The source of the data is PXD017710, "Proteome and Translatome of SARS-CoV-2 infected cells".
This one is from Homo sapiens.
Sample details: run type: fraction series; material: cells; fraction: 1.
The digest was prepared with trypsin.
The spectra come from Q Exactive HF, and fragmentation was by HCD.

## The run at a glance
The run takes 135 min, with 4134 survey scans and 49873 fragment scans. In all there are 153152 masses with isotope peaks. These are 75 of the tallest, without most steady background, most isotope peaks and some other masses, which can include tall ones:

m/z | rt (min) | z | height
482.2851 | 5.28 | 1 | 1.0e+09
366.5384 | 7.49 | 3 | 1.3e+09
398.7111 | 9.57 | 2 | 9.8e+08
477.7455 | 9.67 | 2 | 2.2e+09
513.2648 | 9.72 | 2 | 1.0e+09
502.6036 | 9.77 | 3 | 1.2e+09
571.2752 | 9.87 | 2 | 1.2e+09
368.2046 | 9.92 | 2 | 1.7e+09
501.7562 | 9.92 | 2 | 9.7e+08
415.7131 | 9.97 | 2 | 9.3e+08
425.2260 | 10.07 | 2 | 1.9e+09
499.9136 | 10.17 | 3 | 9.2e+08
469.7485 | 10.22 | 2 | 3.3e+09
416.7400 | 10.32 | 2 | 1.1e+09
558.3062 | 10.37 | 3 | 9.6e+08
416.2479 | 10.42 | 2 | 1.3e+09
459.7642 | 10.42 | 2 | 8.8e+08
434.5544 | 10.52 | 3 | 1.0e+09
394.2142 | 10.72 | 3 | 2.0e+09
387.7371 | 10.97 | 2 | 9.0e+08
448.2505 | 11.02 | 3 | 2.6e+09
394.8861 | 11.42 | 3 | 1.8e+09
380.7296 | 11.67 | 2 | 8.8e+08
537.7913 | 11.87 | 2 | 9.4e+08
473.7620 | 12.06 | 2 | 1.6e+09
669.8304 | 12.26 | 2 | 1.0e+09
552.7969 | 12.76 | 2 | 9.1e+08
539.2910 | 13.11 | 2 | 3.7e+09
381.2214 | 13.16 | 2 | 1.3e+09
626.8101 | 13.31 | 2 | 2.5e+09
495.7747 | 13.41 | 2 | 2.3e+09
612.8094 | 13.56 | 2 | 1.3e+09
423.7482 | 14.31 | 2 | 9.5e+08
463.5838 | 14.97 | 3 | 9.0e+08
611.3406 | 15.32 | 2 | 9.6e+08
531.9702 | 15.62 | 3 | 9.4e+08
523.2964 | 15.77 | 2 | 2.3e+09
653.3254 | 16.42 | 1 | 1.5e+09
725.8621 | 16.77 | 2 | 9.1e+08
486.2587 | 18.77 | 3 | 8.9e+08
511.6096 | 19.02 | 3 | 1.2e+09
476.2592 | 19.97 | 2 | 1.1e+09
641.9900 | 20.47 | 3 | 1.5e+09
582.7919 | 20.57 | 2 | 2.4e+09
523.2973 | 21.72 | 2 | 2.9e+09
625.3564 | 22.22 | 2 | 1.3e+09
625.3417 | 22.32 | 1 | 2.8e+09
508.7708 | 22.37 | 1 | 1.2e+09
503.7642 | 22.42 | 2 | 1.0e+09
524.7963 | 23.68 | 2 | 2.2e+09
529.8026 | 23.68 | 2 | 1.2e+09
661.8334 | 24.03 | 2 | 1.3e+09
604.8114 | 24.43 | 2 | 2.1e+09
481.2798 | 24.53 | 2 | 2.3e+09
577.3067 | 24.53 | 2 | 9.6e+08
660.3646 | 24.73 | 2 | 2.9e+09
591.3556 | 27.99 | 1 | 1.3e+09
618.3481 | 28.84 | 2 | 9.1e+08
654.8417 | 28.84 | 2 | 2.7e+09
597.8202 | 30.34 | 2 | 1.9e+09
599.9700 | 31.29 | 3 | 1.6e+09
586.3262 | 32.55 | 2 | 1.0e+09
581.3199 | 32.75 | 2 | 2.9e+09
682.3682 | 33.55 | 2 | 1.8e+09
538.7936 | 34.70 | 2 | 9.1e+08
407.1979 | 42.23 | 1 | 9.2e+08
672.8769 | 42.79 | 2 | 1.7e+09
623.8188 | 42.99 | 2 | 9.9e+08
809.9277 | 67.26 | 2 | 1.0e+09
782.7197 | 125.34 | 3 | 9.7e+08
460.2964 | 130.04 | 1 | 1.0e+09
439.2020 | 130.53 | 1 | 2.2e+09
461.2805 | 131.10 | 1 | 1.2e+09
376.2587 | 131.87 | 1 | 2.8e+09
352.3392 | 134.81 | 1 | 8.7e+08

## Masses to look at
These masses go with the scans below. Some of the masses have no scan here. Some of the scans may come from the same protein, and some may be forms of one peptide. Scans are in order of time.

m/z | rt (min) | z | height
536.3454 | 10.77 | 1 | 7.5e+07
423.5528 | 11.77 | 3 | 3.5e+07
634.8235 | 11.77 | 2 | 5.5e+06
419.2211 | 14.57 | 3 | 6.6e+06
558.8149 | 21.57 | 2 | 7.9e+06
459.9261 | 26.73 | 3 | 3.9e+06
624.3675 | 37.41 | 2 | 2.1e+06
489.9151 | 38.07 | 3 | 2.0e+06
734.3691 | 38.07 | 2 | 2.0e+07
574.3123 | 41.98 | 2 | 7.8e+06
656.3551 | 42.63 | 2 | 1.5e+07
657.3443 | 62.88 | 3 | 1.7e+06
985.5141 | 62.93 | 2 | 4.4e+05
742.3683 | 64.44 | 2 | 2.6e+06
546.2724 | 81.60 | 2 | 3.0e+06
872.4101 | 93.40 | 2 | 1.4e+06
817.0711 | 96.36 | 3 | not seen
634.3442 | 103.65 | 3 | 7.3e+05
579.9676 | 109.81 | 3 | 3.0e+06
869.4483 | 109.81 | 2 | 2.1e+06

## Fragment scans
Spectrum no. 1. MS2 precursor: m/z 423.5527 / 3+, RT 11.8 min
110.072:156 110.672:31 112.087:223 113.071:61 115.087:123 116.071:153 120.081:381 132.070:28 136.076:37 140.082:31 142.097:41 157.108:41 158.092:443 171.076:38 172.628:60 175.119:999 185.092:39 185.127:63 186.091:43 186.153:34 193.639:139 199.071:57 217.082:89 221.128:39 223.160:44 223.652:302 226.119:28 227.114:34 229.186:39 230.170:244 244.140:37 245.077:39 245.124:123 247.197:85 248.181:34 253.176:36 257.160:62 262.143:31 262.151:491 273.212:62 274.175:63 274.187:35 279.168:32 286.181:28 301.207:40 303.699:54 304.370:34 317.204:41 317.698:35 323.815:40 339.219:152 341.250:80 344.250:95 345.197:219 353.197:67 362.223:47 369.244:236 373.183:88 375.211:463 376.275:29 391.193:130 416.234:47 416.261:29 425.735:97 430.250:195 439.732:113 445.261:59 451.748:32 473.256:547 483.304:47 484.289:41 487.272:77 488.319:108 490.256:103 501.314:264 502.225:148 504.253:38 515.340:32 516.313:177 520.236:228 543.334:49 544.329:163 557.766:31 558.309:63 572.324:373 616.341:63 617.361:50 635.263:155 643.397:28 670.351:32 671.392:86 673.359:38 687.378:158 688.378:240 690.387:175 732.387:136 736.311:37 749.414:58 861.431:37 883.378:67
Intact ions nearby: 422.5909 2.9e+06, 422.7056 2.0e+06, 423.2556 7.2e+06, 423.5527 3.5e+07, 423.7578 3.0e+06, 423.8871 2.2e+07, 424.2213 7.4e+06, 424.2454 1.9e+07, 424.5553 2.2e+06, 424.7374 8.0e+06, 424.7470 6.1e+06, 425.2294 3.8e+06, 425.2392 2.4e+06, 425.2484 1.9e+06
Identified fragments: 175.119: y1 +R | 262.151: y2 +S | 391.193: y3 +E | 520.236: y4 +E | 635.263: y5 +D | 736.311: y6 +T | 883.378: y7 +F | 193.639: b1++ +[TMT6plex]-R | 317.698: b3++ +FT | 749.414: b4 +D | 375.211: b4++ | 439.732: b5++ +E | 504.253: b6++ +E | 157.108: y1-H2O | 158.092: y1-NH3 | 244.140: y2-H2O | 245.124: y2-NH3 | 373.183: y3-H2O | 502.225: y4-H2O | 516.313: b2-NH3 | 617.361: b3-NH3 | 732.387: b4-NH3 | 861.431: b5-NH3 | 112.087: R-NH3 immonium | 120.081: F immonium | 230.170: tag ion
Suggested sequence: [TMT6plex]-RFTDEESR
Certainty: confident
Protein: Bcl-2-associated transcription factor 1 (BCLAF1, Q9NYF8)

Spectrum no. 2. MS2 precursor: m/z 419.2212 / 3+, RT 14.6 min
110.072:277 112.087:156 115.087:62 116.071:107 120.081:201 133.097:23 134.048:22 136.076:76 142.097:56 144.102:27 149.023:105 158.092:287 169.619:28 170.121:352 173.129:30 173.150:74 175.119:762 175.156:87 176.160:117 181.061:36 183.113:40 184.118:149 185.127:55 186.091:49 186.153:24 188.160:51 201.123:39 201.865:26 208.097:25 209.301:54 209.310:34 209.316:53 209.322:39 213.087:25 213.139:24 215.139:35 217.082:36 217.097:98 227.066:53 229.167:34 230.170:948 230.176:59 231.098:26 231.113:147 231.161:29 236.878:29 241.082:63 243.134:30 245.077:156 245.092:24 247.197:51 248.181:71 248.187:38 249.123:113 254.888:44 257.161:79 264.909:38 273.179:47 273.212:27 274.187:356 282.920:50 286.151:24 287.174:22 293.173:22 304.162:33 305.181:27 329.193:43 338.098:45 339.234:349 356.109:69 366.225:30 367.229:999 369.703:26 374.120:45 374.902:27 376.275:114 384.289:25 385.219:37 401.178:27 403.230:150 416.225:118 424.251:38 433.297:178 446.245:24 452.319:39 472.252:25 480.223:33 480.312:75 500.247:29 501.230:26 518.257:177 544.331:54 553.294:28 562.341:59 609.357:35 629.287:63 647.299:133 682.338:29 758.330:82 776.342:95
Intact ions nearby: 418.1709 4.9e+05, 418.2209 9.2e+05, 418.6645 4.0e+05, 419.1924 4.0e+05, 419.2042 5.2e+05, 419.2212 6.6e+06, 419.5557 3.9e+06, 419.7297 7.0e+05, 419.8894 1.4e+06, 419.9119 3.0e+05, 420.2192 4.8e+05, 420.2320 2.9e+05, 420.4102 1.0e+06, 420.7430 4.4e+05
Identified fragments: 175.119: y1 +R | 274.187: y2 +V | 403.230: y3 +E | 518.257: y4 +D | 647.299: y5 +E | 776.342: y6 +E | 367.229: b1 +[TMT6plex]-H | 184.118: b1++ | 480.312: b2 +I | 609.357: b3 +E | 305.181: b3++ | 369.703: b4++ +E | 158.092: y1-NH3 | 257.161: y2-NH3 | 385.219: y3-H2O | 500.247: y4-H2O | 501.230: y4-NH3 | 629.287: y5-H2O | 758.330: y6-H2O | 339.234: a1 | 452.319: a2 | 215.139: int(IE-CO) | 217.082: int(ED-CO) | 227.066: int(ED-H2O) | 243.134: int(IE) | 245.077: int(ED) | 356.109: int(EED-H2O) | 374.120: int(EED) | 110.072: H immonium | 112.087: R-NH3 immonium | 230.170: tag ion
Suggested sequence: [TMT6plex]-HIEEDEVR
Certainty: confident
Protein: Syntaxin-3 (STX3, Q13277)

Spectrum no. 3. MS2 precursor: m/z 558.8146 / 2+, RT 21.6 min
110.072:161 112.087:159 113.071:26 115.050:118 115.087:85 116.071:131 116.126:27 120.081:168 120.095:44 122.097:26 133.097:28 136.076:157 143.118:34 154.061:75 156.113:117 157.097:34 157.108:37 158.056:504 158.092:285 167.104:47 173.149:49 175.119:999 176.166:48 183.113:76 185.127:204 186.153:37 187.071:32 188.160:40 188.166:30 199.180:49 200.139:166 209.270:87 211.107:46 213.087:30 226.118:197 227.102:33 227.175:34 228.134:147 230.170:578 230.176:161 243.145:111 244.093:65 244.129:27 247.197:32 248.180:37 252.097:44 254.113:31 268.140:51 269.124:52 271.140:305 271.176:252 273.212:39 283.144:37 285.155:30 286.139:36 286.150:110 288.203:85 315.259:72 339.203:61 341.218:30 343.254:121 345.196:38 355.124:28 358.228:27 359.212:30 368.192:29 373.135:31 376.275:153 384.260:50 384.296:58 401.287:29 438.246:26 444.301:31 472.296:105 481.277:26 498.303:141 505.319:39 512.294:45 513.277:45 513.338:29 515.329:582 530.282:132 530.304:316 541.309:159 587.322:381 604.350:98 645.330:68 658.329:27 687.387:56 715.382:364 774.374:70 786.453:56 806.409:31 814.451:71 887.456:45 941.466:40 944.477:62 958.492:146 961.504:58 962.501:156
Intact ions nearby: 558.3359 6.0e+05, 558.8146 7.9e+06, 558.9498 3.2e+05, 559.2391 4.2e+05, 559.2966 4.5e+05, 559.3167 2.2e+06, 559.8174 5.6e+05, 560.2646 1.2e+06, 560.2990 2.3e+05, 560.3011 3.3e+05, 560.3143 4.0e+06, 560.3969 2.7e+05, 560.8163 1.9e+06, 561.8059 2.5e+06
Identified fragments: 175.119: y1 +R | 530.304: y4 +QVQ | 645.330: y5 +D | 774.374: y6 +E | 343.254: b1 +[TMT6plex]-L | 472.296: b2 +E | 587.322: b3 +D | 715.382: b4 +Q | 814.451: b5 +V | 157.108: y1-H2O | 158.092: y1-NH3 | 286.150: y2-NH3 | 512.294: y4-H2O | 513.277: y4-NH3 | 315.259: a1 | 444.301: a2 | 687.387: a4 | 786.453: a5 | 355.124: int(EDQ-H2O) | 373.135: int(EDQ) | 112.087: R-NH3 immonium | 230.170: tag ion
Suggested sequence: [TMT6plex]-LEDQVQR
Certainty: confident
Protein: Motile sperm domain-containing protein 2 (MOSPD2, Q8NHP6)

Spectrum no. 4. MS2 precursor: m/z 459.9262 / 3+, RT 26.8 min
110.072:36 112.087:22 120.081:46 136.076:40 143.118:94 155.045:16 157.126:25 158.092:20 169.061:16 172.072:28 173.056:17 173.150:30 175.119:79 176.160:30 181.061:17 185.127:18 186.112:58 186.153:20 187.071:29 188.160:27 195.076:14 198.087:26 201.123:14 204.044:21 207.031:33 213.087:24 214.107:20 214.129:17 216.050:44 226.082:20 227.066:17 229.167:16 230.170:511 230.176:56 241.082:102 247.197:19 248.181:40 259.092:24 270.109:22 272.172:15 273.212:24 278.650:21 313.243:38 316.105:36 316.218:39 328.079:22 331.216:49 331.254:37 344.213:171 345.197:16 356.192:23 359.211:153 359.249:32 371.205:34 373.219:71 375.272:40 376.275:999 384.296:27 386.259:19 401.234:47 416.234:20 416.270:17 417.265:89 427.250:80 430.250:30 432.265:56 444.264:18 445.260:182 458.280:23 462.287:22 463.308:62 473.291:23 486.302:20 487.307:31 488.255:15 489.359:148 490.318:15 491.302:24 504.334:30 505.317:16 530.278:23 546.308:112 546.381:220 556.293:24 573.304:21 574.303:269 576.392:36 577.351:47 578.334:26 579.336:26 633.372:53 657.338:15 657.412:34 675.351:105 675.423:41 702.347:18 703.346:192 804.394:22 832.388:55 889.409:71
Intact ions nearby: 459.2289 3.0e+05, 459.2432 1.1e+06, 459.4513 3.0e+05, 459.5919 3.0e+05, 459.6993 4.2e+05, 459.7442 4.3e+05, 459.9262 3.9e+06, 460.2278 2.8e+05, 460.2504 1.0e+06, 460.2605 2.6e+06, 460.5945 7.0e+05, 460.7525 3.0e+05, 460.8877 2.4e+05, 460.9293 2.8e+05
Identified fragments: 376.275: y1 +K[TMT6plex] | 489.359: y2 +L | 546.381: y3 +G | 675.423: y4 +E | 344.213: b1 +[TMT6plex]-N | 445.260: b2 +T | 574.303: b3 +E | 703.346: b4 +E | 832.388: b5 +E | 889.409: b6 +G | 359.249: y1-NH3 | 657.412: y4-H2O | 427.250: b2-H2O | 556.293: b3-H2O | 316.218: a1 | 417.265: a2 | 546.308: a3 | 675.351: a4 | 804.394: a5 | 169.061: int(EG-H2O) | 187.071: int(EG) | 241.082: int(EE-H2O) | 259.092: int(EE) | 230.170: tag ion
Suggested sequence: [TMT6plex]-NTEEEGLK[TMT6plex]
Certainty: confident
Protein: Bcl-2-associated transcription factor 1 (BCLAF1, Q9NYF8)

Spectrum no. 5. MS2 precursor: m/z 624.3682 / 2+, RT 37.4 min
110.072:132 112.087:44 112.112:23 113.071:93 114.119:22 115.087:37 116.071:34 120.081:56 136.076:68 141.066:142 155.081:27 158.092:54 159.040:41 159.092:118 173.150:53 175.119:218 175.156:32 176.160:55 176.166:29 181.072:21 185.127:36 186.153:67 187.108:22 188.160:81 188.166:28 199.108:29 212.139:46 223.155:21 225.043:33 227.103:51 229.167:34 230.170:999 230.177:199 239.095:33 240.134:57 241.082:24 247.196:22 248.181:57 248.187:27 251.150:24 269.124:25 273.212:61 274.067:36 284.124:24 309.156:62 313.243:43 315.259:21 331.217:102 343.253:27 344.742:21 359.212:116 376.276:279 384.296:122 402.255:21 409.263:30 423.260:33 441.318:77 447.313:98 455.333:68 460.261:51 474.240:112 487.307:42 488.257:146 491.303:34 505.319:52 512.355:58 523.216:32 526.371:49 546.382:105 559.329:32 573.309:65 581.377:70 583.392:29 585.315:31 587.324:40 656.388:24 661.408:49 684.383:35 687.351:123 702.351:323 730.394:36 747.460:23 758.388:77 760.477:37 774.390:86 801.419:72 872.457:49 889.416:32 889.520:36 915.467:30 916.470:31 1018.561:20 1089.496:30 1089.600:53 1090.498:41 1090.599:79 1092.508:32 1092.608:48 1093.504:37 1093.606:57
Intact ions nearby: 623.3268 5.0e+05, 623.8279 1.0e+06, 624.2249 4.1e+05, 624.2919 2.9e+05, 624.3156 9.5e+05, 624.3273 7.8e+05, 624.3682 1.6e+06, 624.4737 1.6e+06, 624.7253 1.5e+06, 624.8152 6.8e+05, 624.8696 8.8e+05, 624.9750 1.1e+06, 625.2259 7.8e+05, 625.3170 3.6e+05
Identified fragments: 376.276: y1 +K[TMT6plex] | 447.313: y2 +A | 546.382: y3 +V | 661.408: y4 +D | 760.477: y5 +V | 889.520: y6 +E | 359.212: b1 +[TMT6plex]-E | 488.257: b2 +E | 587.324: b3 +V | 702.351: b4 +D | 801.419: b5 +V | 872.457: b6 +A | 331.217: a1 | 460.261: a2 | 559.329: a3 | 230.170: tag ion
Suggested sequence: [TMT6plex]-EEVDVAK[TMT6plex]
Certainty: confident
Protein: Solute carrier family 41 member 3 (SLC41A3, Q96GZ6)

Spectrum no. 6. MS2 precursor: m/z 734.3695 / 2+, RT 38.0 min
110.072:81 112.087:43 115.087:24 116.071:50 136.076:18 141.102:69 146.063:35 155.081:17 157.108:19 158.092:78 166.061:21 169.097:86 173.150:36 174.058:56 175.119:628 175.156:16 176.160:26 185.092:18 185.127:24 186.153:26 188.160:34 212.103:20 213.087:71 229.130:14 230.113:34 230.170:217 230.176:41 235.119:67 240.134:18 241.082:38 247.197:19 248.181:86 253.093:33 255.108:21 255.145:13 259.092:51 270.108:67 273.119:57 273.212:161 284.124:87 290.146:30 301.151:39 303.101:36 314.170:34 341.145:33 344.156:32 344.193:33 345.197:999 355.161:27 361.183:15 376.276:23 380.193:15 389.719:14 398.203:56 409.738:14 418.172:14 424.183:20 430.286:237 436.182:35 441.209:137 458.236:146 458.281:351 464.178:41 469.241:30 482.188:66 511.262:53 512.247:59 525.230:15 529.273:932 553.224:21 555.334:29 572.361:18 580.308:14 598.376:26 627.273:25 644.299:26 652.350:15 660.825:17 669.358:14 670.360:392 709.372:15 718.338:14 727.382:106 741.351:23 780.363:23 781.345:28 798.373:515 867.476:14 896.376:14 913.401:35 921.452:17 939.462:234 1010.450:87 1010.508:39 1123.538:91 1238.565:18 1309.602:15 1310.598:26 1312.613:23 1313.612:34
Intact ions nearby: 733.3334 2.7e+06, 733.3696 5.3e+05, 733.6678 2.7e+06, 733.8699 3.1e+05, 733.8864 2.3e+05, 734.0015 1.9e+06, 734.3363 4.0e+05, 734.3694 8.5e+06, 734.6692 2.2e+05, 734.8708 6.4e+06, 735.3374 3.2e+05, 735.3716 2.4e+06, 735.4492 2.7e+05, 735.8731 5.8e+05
Identified fragments: 175.119: y1 +R | 290.146: y2 +D | 361.183: y3 +A | 458.236: y4 +P | 529.273: y5 +A | 644.299: y6 +D | 741.351: y7 +P | 798.373: y8 +G | 913.401: y9 +D | 1010.450: y10 +P | 1123.538: y11 +L | 345.197: b1 +[TMT6plex]-D | 458.281: b2 +L | 555.334: b3 +P | 670.360: b4 +D | 727.382: b5 +G | 939.462: b7 +PD | 1010.508: b8 +A | 157.108: y1-H2O | 158.092: y1-NH3 | 273.119: y2-NH3 | 344.156: y3-NH3 | 441.209: y4-NH3 | 511.262: y5-H2O | 512.247: y5-NH3 | 627.273: y6-NH3 | 780.363: y8-H2O | 781.345: y8-NH3 | 896.376: y9-NH3 | 652.350: b4-H2O | 709.372: b5-H2O | 921.452: b7-H2O | 430.286: a2 | 141.102: int(AP-CO) | 155.081: int(GP) | 169.097: int(AP) | 185.092: int(PD-CO) | 213.087: int(PD) | 240.134: int(APA) | 270.108: int(PDG) | 284.124: int(PDA) | 341.145: int(GPDA) | 355.161: int(DAPA) | 482.188: int(PDGPD) | 553.224: int(PDGPDA) | 112.087: R-NH3 immonium | 230.170: tag ion
Suggested sequence: [TMT6plex]-DLPDGPDAPADR
Certainty: confident
Protein: Synaptosomal-associated protein 29 (SNAP29, O95721)

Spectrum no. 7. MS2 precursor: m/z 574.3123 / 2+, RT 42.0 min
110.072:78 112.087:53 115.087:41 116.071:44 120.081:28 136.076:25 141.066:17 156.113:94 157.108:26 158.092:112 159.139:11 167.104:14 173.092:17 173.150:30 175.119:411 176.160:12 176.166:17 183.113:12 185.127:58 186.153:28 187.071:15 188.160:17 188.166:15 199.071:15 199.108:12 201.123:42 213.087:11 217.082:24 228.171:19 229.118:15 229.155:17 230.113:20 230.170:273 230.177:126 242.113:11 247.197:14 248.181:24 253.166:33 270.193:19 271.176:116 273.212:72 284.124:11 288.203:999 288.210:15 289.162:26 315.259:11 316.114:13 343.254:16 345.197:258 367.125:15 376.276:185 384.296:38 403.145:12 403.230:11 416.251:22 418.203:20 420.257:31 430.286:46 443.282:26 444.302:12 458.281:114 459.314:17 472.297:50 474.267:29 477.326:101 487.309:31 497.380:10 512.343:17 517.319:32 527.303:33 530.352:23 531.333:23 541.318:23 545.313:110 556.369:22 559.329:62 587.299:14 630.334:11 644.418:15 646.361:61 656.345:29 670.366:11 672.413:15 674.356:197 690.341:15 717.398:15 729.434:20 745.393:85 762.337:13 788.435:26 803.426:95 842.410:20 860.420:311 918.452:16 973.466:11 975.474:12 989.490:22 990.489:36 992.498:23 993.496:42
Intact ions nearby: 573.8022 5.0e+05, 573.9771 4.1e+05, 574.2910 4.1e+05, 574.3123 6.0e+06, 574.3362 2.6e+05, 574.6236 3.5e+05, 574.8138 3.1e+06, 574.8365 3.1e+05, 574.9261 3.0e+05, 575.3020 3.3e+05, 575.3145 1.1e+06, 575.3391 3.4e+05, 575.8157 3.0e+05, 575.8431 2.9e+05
Identified fragments: 175.119: y1 +R | 288.203: y2 +L | 403.230: y3 +D | 474.267: y4 +A | 690.341: y6 +SE | 803.426: y7 +L | 345.197: b1 +[TMT6plex]-D | 458.281: b2 +L | 545.313: b3 +S | 674.356: b4 +E | 745.393: b5 +A | 860.420: b6 +D | 157.108: y1-H2O | 158.092: y1-NH3 | 270.193: y2-H2O | 271.176: y2-NH3 | 527.303: b3-H2O | 656.345: b4-H2O | 842.410: b6-H2O | 430.286: a2 | 517.319: a3 | 646.361: a4 | 717.398: a5 | 183.113: int(LS-H2O) | 187.071: int(AD) | 199.071: int(SE-H2O) | 201.123: int(LS) | 217.082: int(SE) | 229.118: int(DL) | 316.114: int(EAD) | 403.145: int(SEAD) | 112.087: R-NH3 immonium | 230.170: tag ion
Suggested sequence: [TMT6plex]-DLSEADLR
Certainty: confident
Protein: Rho GTPase-activating protein 5 (ARHGAP5, Q13017)

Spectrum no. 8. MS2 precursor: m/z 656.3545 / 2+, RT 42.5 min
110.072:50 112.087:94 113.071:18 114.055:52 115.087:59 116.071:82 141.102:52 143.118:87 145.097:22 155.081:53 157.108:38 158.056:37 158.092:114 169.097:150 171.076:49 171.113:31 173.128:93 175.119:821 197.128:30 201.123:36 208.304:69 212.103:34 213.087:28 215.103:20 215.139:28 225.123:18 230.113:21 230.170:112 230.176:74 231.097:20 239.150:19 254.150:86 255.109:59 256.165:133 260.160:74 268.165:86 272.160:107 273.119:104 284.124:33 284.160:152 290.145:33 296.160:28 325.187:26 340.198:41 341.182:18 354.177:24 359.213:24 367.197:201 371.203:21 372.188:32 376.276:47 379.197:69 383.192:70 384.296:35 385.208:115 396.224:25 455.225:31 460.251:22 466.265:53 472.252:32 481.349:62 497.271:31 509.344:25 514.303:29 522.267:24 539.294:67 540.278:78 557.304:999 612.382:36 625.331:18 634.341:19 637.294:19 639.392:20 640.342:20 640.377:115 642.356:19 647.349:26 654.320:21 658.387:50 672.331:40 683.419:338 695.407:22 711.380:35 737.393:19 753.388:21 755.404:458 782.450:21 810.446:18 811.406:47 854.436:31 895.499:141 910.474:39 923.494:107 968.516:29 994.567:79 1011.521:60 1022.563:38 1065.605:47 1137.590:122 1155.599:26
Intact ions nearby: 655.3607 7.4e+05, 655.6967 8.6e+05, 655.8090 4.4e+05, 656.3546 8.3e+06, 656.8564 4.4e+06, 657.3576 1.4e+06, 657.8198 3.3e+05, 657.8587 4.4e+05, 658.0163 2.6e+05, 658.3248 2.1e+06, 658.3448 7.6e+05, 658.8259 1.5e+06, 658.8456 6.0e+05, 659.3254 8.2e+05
Identified fragments: 175.119: y1 +R | 290.145: y2 +D | 460.251: y4 +AV | 557.304: y5 +P | 672.331: y6 +D | 114.055: b1 +[Acetyl]-A | 171.076: b2 +G | 284.160: b3 +L | 385.208: b4 +T | 640.377: b6 +VR | 755.404: b7 +D | 923.494: b9 +PA | 1022.563: b10 +V | 1137.590: b11 +D | 157.108: y1-H2O | 158.092: y1-NH3 | 273.119: y2-NH3 | 371.203: y3-H2O | 372.188: y3-NH3 | 539.294: y5-H2O | 540.278: y5-NH3 | 654.320: y6-H2O | 811.406: y7-NH3 | 910.474: y8-NH3 | 1011.521: y9-NH3 | 367.197: b4-H2O | 466.265: b5-H2O | 737.393: b7-H2O | 256.165: a3 | 612.382: a6 | 895.499: a9 | 994.567: a10 | 647.349: parent-H2O++ | 141.102: int(PA-CO) | 143.118: int(GL-CO) | 169.097: int(PA) | 171.113: int(GL) | 173.128: int(TV-CO) | 197.128: int(LT-H2O) | 201.123: int(TV) | 213.087: int(DP) | 215.103: int(VD) | 215.139: int(LT) | 254.150: int(GLT-H2O) | 268.165: int(PAV) | 272.160: int(GLT) | 284.124: int(DPA) | 383.192: int(DPAV) | 472.252: int(TVRD) | 112.087: R-NH3 immonium
Suggested sequence: [Acetyl]-AGLTVRDPAVDR
Certainty: confident
Protein: Cleavage stimulation factor subunit 2 (CSTF2, P33240)

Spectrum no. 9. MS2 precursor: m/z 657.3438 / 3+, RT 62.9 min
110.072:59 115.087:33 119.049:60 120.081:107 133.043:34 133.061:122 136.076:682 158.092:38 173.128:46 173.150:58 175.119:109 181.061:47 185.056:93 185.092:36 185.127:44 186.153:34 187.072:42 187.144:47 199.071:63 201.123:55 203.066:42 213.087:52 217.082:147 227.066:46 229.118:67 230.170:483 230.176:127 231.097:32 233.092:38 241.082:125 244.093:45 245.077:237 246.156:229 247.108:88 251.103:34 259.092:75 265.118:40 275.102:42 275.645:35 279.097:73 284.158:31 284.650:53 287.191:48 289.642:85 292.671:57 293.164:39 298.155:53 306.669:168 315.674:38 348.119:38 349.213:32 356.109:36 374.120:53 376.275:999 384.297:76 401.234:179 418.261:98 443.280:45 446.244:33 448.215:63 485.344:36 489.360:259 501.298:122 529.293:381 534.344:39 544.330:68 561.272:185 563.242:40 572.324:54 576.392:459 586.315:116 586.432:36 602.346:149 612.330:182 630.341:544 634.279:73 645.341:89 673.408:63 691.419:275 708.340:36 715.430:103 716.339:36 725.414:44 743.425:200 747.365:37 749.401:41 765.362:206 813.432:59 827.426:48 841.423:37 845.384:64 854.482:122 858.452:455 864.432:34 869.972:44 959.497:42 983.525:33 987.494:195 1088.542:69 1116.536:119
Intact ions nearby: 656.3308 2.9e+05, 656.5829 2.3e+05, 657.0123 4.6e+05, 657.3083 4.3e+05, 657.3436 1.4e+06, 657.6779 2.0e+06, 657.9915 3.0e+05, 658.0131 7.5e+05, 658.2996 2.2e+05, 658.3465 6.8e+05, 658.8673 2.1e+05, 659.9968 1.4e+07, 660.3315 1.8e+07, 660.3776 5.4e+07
Identified fragments: 376.275: y1 +K[TMT6plex] | 489.360: y2 +I | 576.392: y3 +S | 691.419: y4 +D | 854.482: y5 +Y | 983.525: y6 +E | 287.191: b1 +[TMT6plex]-G | 401.234: b2 +N | 529.293: b3 +Q | 630.341: b4 +T | 743.425: b5 +I | 858.452: b6 +D | 987.494: b7 +E | 1116.536: b8 +E | 673.408: y4-H2O | 612.330: b4-H2O | 725.414: b5-H2O | 841.423: b6-NH3 | 501.298: a3 | 602.346: a4 | 715.430: a5 | 959.497: a7 | 1088.542: a8 | 173.128: int(SI-CO) | 185.056: int(DS-H2O) | 201.123: int(SI) | 203.066: int(DS) | 217.082: int(DE-CO) | 227.066: int(DE-H2O) | 229.118: int(ID) | 231.097: int(EE-CO) | 241.082: int(EE-H2O) | 245.077: int(DE) | 251.103: int(YD-CO) | 259.092: int(EE) | 279.097: int(YD) | 356.109: int(DEE-H2O) | 374.120: int(DEE) | 136.076: Y immonium | 230.170: tag ion
Suggested sequence: [TMT6plex]-GNQTIDEEYDSIK[TMT6plex]
Certainty: confident
Protein: Proton myo-inositol cotransporter (SLC2A13, Q96QE2)
Further peaks fit a co-eluting peptide: [TMT6plex]-SEDFGVNEDLADSDAR/3 at m/z 656.97, with 175.119: y1 | 246.156: y2 | 446.244: b2 | 448.215: y4 | 561.272: b3 | 563.242: y5 | 634.279: y6 | 708.340: b4 | 747.365: y7 | 765.362: b5 | 864.432: b6

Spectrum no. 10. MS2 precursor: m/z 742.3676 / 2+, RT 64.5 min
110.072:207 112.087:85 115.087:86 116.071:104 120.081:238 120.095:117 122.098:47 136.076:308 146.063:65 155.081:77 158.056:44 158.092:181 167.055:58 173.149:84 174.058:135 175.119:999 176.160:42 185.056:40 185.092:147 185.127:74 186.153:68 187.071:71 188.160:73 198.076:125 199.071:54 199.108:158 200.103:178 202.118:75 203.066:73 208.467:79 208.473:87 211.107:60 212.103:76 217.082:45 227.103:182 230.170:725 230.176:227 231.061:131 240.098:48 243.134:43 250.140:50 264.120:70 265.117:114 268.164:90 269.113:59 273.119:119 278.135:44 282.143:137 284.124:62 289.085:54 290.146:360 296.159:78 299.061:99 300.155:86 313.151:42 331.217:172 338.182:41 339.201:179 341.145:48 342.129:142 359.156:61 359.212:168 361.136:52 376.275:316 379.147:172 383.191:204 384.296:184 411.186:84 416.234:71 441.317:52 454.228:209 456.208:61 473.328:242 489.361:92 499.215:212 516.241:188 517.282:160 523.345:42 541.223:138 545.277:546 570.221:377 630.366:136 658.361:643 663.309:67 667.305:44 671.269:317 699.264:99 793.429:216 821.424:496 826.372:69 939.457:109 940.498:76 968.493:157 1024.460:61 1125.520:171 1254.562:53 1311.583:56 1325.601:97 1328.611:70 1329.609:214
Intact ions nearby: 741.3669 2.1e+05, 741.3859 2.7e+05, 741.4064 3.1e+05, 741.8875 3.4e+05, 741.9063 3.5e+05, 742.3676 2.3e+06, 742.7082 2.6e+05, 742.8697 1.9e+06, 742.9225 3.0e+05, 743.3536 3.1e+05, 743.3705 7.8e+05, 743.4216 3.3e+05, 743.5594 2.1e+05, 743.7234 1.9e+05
Identified fragments: 175.119: y1 +R | 290.146: y2 +D | 516.241: y4 +PE | 663.309: y5 +F | 826.372: y6 +Y | 939.457: y7 +L | 1125.520: y9 +GE | 359.212: b1 +[TMT6plex]-E | 416.234: b2 +G | 545.277: b3 +E | 658.361: b4 +L | 821.424: b5 +Y | 968.493: b6 +F | 158.092: y1-NH3 | 273.119: y2-NH3 | 499.215: y4-NH3 | 331.217: a1 | 517.282: a3 | 630.366: a4 | 793.429: a5 | 940.498: a6 | 282.143: int(GEL-H2O) | 300.155: int(GEL) | 342.129: int(PED) | 112.087: R-NH3 immonium | 120.081: F immonium | 136.076: Y immonium | 230.170: tag ion
Suggested sequence: [TMT6plex]-EGELYFPEDR
Certainty: confident
Protein: TAF6-like RNA polymerase II p300/CBP-associated factor-associated factor 65 kDa subunit 6L (TAF6L, Q9Y6J9)

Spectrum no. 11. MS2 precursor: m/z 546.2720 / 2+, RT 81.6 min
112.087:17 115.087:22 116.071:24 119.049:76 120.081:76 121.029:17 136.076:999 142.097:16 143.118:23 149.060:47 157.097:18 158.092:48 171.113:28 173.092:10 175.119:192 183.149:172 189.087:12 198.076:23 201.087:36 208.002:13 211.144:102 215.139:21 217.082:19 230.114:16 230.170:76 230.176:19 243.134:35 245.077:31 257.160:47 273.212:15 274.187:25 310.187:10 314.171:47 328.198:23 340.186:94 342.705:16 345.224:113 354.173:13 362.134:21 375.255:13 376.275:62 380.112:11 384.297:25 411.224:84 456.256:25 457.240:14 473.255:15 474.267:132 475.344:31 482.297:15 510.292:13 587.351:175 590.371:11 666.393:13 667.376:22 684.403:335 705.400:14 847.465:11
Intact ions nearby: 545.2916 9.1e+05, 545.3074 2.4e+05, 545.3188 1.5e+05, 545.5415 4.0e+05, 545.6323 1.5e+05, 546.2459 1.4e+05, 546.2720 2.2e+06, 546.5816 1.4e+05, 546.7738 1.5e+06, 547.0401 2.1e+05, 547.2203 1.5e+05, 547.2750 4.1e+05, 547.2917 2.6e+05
Identified fragments: no assignments
Suggested sequence: no confident match

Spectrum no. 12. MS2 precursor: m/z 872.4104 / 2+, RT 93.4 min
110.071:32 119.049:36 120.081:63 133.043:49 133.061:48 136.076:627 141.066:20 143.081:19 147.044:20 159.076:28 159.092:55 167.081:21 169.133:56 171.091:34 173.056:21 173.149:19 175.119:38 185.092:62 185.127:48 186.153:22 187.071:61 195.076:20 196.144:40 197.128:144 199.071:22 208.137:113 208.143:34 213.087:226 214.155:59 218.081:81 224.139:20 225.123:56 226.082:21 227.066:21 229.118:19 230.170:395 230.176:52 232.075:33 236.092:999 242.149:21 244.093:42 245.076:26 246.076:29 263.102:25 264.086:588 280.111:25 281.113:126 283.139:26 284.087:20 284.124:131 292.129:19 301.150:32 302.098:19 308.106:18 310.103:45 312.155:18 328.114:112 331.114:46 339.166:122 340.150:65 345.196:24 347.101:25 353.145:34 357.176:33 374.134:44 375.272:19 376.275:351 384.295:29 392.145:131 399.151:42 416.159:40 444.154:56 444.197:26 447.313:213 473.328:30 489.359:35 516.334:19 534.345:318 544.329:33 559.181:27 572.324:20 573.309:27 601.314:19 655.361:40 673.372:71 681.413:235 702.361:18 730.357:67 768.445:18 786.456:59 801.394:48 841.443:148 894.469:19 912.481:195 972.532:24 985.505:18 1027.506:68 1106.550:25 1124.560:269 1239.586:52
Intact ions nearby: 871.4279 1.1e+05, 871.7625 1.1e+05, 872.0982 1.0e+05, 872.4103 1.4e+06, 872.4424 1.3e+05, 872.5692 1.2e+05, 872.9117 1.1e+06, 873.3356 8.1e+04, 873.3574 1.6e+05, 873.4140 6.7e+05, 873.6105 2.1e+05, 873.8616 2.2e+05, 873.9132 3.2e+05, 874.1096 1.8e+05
Identified fragments: no assignments
Suggested sequence: unknown

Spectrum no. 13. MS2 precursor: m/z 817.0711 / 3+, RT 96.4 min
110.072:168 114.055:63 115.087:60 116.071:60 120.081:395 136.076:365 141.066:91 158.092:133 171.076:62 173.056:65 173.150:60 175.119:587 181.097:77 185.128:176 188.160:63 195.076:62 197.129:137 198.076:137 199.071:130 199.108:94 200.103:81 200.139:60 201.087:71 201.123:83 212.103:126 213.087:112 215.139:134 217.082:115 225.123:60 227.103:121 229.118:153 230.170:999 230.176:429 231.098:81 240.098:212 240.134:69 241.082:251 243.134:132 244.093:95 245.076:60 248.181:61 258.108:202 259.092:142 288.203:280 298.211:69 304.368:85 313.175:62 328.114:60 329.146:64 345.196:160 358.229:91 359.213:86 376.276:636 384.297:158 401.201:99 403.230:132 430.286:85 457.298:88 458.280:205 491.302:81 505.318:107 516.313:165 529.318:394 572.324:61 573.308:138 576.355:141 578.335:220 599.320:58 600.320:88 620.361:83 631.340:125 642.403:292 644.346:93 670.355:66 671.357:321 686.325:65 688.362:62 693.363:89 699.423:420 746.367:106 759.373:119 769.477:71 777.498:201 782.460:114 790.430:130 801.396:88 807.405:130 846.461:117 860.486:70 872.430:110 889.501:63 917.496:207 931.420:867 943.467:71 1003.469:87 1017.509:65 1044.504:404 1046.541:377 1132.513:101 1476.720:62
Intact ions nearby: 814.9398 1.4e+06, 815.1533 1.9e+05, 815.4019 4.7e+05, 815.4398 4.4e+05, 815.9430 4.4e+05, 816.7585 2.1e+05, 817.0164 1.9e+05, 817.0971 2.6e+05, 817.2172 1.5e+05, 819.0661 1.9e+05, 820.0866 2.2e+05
Identified fragments: 175.119: y1 +R | 403.230: y3 +LD | 516.313: y4 +I | 631.340: y5 +D | 746.367: y6 +D | 1003.469: y8 +EQ | 1132.513: y9 +E | 345.196: b1 +[TMT6plex]-D | 458.280: b2 +I | 529.318: b3 +A | 642.403: b4 +L | 699.423: b5 +G | 846.461: b6 +M[Oxidation] | 158.092: y1-NH3 | 782.460: b6-CH4SO | 430.286: a2 | 298.211: int(IAL) | 230.170: tag ion
Suggested sequence: [TMT6plex]-DIALGM[Oxidation]QTEIEEQDDILDR
Certainty: confident
Protein: Synaptosomal-associated protein 29 (SNAP29, O95721)

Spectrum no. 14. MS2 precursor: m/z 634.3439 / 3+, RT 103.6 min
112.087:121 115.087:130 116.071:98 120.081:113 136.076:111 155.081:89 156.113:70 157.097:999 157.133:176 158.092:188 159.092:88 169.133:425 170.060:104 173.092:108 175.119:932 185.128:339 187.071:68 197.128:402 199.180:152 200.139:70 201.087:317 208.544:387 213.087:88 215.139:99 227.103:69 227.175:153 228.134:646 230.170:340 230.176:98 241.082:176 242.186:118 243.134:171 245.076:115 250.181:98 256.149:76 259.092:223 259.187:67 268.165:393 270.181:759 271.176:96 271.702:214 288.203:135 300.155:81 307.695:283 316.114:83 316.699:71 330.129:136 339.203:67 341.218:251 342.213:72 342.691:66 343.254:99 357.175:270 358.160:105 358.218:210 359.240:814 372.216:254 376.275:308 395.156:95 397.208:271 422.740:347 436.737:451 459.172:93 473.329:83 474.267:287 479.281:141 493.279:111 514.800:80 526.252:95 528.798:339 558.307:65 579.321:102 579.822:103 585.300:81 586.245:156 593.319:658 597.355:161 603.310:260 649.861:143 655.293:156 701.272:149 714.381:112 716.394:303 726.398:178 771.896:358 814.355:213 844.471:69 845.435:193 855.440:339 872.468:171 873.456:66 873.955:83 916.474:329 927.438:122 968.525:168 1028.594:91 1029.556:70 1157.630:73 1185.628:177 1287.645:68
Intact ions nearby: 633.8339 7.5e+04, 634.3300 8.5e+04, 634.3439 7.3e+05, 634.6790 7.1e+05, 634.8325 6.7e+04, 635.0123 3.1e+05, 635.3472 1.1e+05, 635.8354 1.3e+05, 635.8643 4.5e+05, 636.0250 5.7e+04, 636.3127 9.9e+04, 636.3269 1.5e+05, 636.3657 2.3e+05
Identified fragments: 175.119: y1 +R | 288.203: y2 +L | 359.240: y3 +A | 474.267: y4 +D | 603.310: y5 +E | 716.394: y6 +L | 845.435: y7 +E | 916.474: y8 +A | 1029.556: y9 +L | 1287.645: y11 +EE | 343.254: b1 +[TMT6plex]-L | 250.181: b2++ +R | 307.695: b3++ +D | 372.216: b4++ +E | 872.468: b5 +E | 436.737: b5++ | 493.279: b6++ +L | 528.798: b7++ +A | 1185.628: b8 +E | 593.319: b8++ | 649.861: b9++ +L | 714.381: b10++ +E | 771.896: b11++ +D | 158.092: y1-NH3 | 271.176: y2-NH3 | 342.213: y3-NH3 | 585.300: y5-H2O | 597.355: b3-NH3 | 726.398: b4-NH3 | 855.440: b5-NH3 | 968.525: b6-NH3 | 844.471: a5 | 1157.630: a8 | 300.155: int(DAL) | 316.114: int(EDA) | 358.160: int(LED) | 112.087: R-NH3 immonium | 230.170: tag ion
Suggested sequence: [TMT6plex]-LRDEELAELEDALR
Certainty: confident
Protein: Tumor necrosis factor receptor type 1-associated DEATH domain protein (TRADD, Q15628)

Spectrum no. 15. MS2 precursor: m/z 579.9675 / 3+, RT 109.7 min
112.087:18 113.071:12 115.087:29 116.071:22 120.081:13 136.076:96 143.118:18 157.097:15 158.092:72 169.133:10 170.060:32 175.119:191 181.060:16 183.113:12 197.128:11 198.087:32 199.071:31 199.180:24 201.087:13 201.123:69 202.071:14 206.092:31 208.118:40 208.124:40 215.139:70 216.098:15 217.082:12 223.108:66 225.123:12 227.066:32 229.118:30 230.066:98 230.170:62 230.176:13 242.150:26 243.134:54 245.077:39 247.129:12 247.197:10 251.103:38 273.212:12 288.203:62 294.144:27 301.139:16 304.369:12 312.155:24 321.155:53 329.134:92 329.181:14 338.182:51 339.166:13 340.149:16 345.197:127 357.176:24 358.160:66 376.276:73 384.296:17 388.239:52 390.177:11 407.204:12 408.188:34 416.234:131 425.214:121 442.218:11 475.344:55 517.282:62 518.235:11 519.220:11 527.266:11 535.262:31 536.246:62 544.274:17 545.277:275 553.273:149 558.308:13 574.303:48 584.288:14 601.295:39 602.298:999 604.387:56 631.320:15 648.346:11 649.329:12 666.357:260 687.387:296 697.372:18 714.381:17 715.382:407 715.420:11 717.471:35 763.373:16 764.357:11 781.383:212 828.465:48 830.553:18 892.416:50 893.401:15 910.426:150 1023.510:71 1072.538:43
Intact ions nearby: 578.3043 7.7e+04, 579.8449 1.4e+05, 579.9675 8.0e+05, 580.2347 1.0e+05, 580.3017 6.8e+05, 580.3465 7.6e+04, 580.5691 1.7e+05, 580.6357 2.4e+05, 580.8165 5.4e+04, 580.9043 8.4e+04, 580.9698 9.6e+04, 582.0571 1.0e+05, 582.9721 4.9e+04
Identified fragments: 175.119: y1 +R | 338.182: y2 +Y | 425.214: y3 +S | 553.273: y4 +Q | 666.357: y5 +L | 781.383: y6 +D | 910.426: y7 +E | 1023.510: y8 +L | 345.197: b1 +[TMT6plex]-D | 416.234: b2 +A | 545.277: b3 +E | 602.298: b4 +G | 715.382: b5 +I | 828.465: b6 +L | 1072.538: b8 +ED | 158.092: y1-NH3 | 321.155: y2-NH3 | 407.204: y3-H2O | 408.188: y3-NH3 | 535.262: y4-H2O | 536.246: y4-NH3 | 648.346: y5-H2O | 649.329: y5-NH3 | 763.373: y6-H2O | 764.357: y6-NH3 | 892.416: y7-H2O | 893.401: y7-NH3 | 527.266: b3-H2O | 584.288: b4-H2O | 697.372: b5-H2O | 388.239: a2 | 517.282: a3 | 574.303: a4 | 687.387: a5 | 198.087: int(QS-H2O) | 201.087: int(AE) | 201.123: int(DL-CO) | 215.139: int(LE-CO) | 216.098: int(QS) | 217.082: int(ED-CO) | 223.108: int(SY-CO) | 225.123: int(LE-H2O) | 227.066: int(ED-H2O) | 229.118: int(DL) | 242.150: int(LQ) | 243.134: int(LE) | 245.077: int(ED) | 251.103: int(SY) | 329.181: int(LQS) | 340.149: int(LED-H2O) | 357.176: int(DLQ) | 358.160: int(LED) | 112.087: R-NH3 immonium | 136.076: Y immonium | 230.170: tag ion
Suggested sequence: [TMT6plex]-DAEGILEDLQSYR
Certainty: confident
Protein: CYFIP-related Rac1 interactor B (CYRIB, Q9NUQ9)

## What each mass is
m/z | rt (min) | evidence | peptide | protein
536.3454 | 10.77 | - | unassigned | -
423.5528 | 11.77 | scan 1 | [TMT6plex]-RFTDEESR | BCLAF1
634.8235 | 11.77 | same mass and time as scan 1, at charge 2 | [TMT6plex]-RFTDEESR | BCLAF1
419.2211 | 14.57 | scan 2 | [TMT6plex]-HIEEDEVR | STX3
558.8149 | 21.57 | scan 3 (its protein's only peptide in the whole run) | [TMT6plex]-LEDQVQR | MOSPD2 (rests on one peptide)
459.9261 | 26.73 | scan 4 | [TMT6plex]-NTEEEGLK[TMT6plex] | BCLAF1
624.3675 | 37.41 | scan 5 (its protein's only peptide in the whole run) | [TMT6plex]-EEVDVAK[TMT6plex] | SLC41A3 (rests on one peptide)
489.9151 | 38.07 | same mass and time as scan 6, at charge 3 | [TMT6plex]-DLPDGPDAPADR | SNAP29
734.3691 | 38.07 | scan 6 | [TMT6plex]-DLPDGPDAPADR | SNAP29
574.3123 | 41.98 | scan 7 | [TMT6plex]-DLSEADLR | ARHGAP5
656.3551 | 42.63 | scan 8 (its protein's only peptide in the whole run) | [Acetyl]-AGLTVRDPAVDR | CSTF2 (rests on one peptide)
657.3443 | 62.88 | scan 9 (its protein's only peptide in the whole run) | [TMT6plex]-GNQTIDEEYDSIK[TMT6plex] | SLC2A13 (rests on one peptide)
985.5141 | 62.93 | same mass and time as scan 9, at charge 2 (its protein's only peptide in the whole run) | [TMT6plex]-GNQTIDEEYDSIK[TMT6plex] | SLC2A13 (rests on one peptide)
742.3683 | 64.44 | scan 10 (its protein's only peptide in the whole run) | [TMT6plex]-EGELYFPEDR | TAF6L (rests on one peptide)
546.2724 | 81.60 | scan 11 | unassigned | -
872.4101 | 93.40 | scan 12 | unassigned | -
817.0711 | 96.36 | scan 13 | [TMT6plex]-DIALGM[Oxidation]QTEIEEQDDILDR | SNAP29
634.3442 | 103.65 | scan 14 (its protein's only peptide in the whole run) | [TMT6plex]-LRDEELAELEDALR | TRADD (rests on one peptide)
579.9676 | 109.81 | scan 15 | [TMT6plex]-DAEGILEDLQSYR | CYRIB
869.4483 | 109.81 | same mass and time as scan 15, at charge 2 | [TMT6plex]-DAEGILEDLQSYR | CYRIB

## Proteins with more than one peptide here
- Scans 1 and 4: 2 peptides of Bcl-2-associated transcription factor 1 (BCLAF1, Q9NYF8). These scans cover residues 339-346 and 430-437 of its 920 residues.
- Scans 6 and 13: 2 peptides of Synaptosomal-associated protein 29 (SNAP29, O95721). These scans cover residues 30-41 and 218-236 of its 258 residues.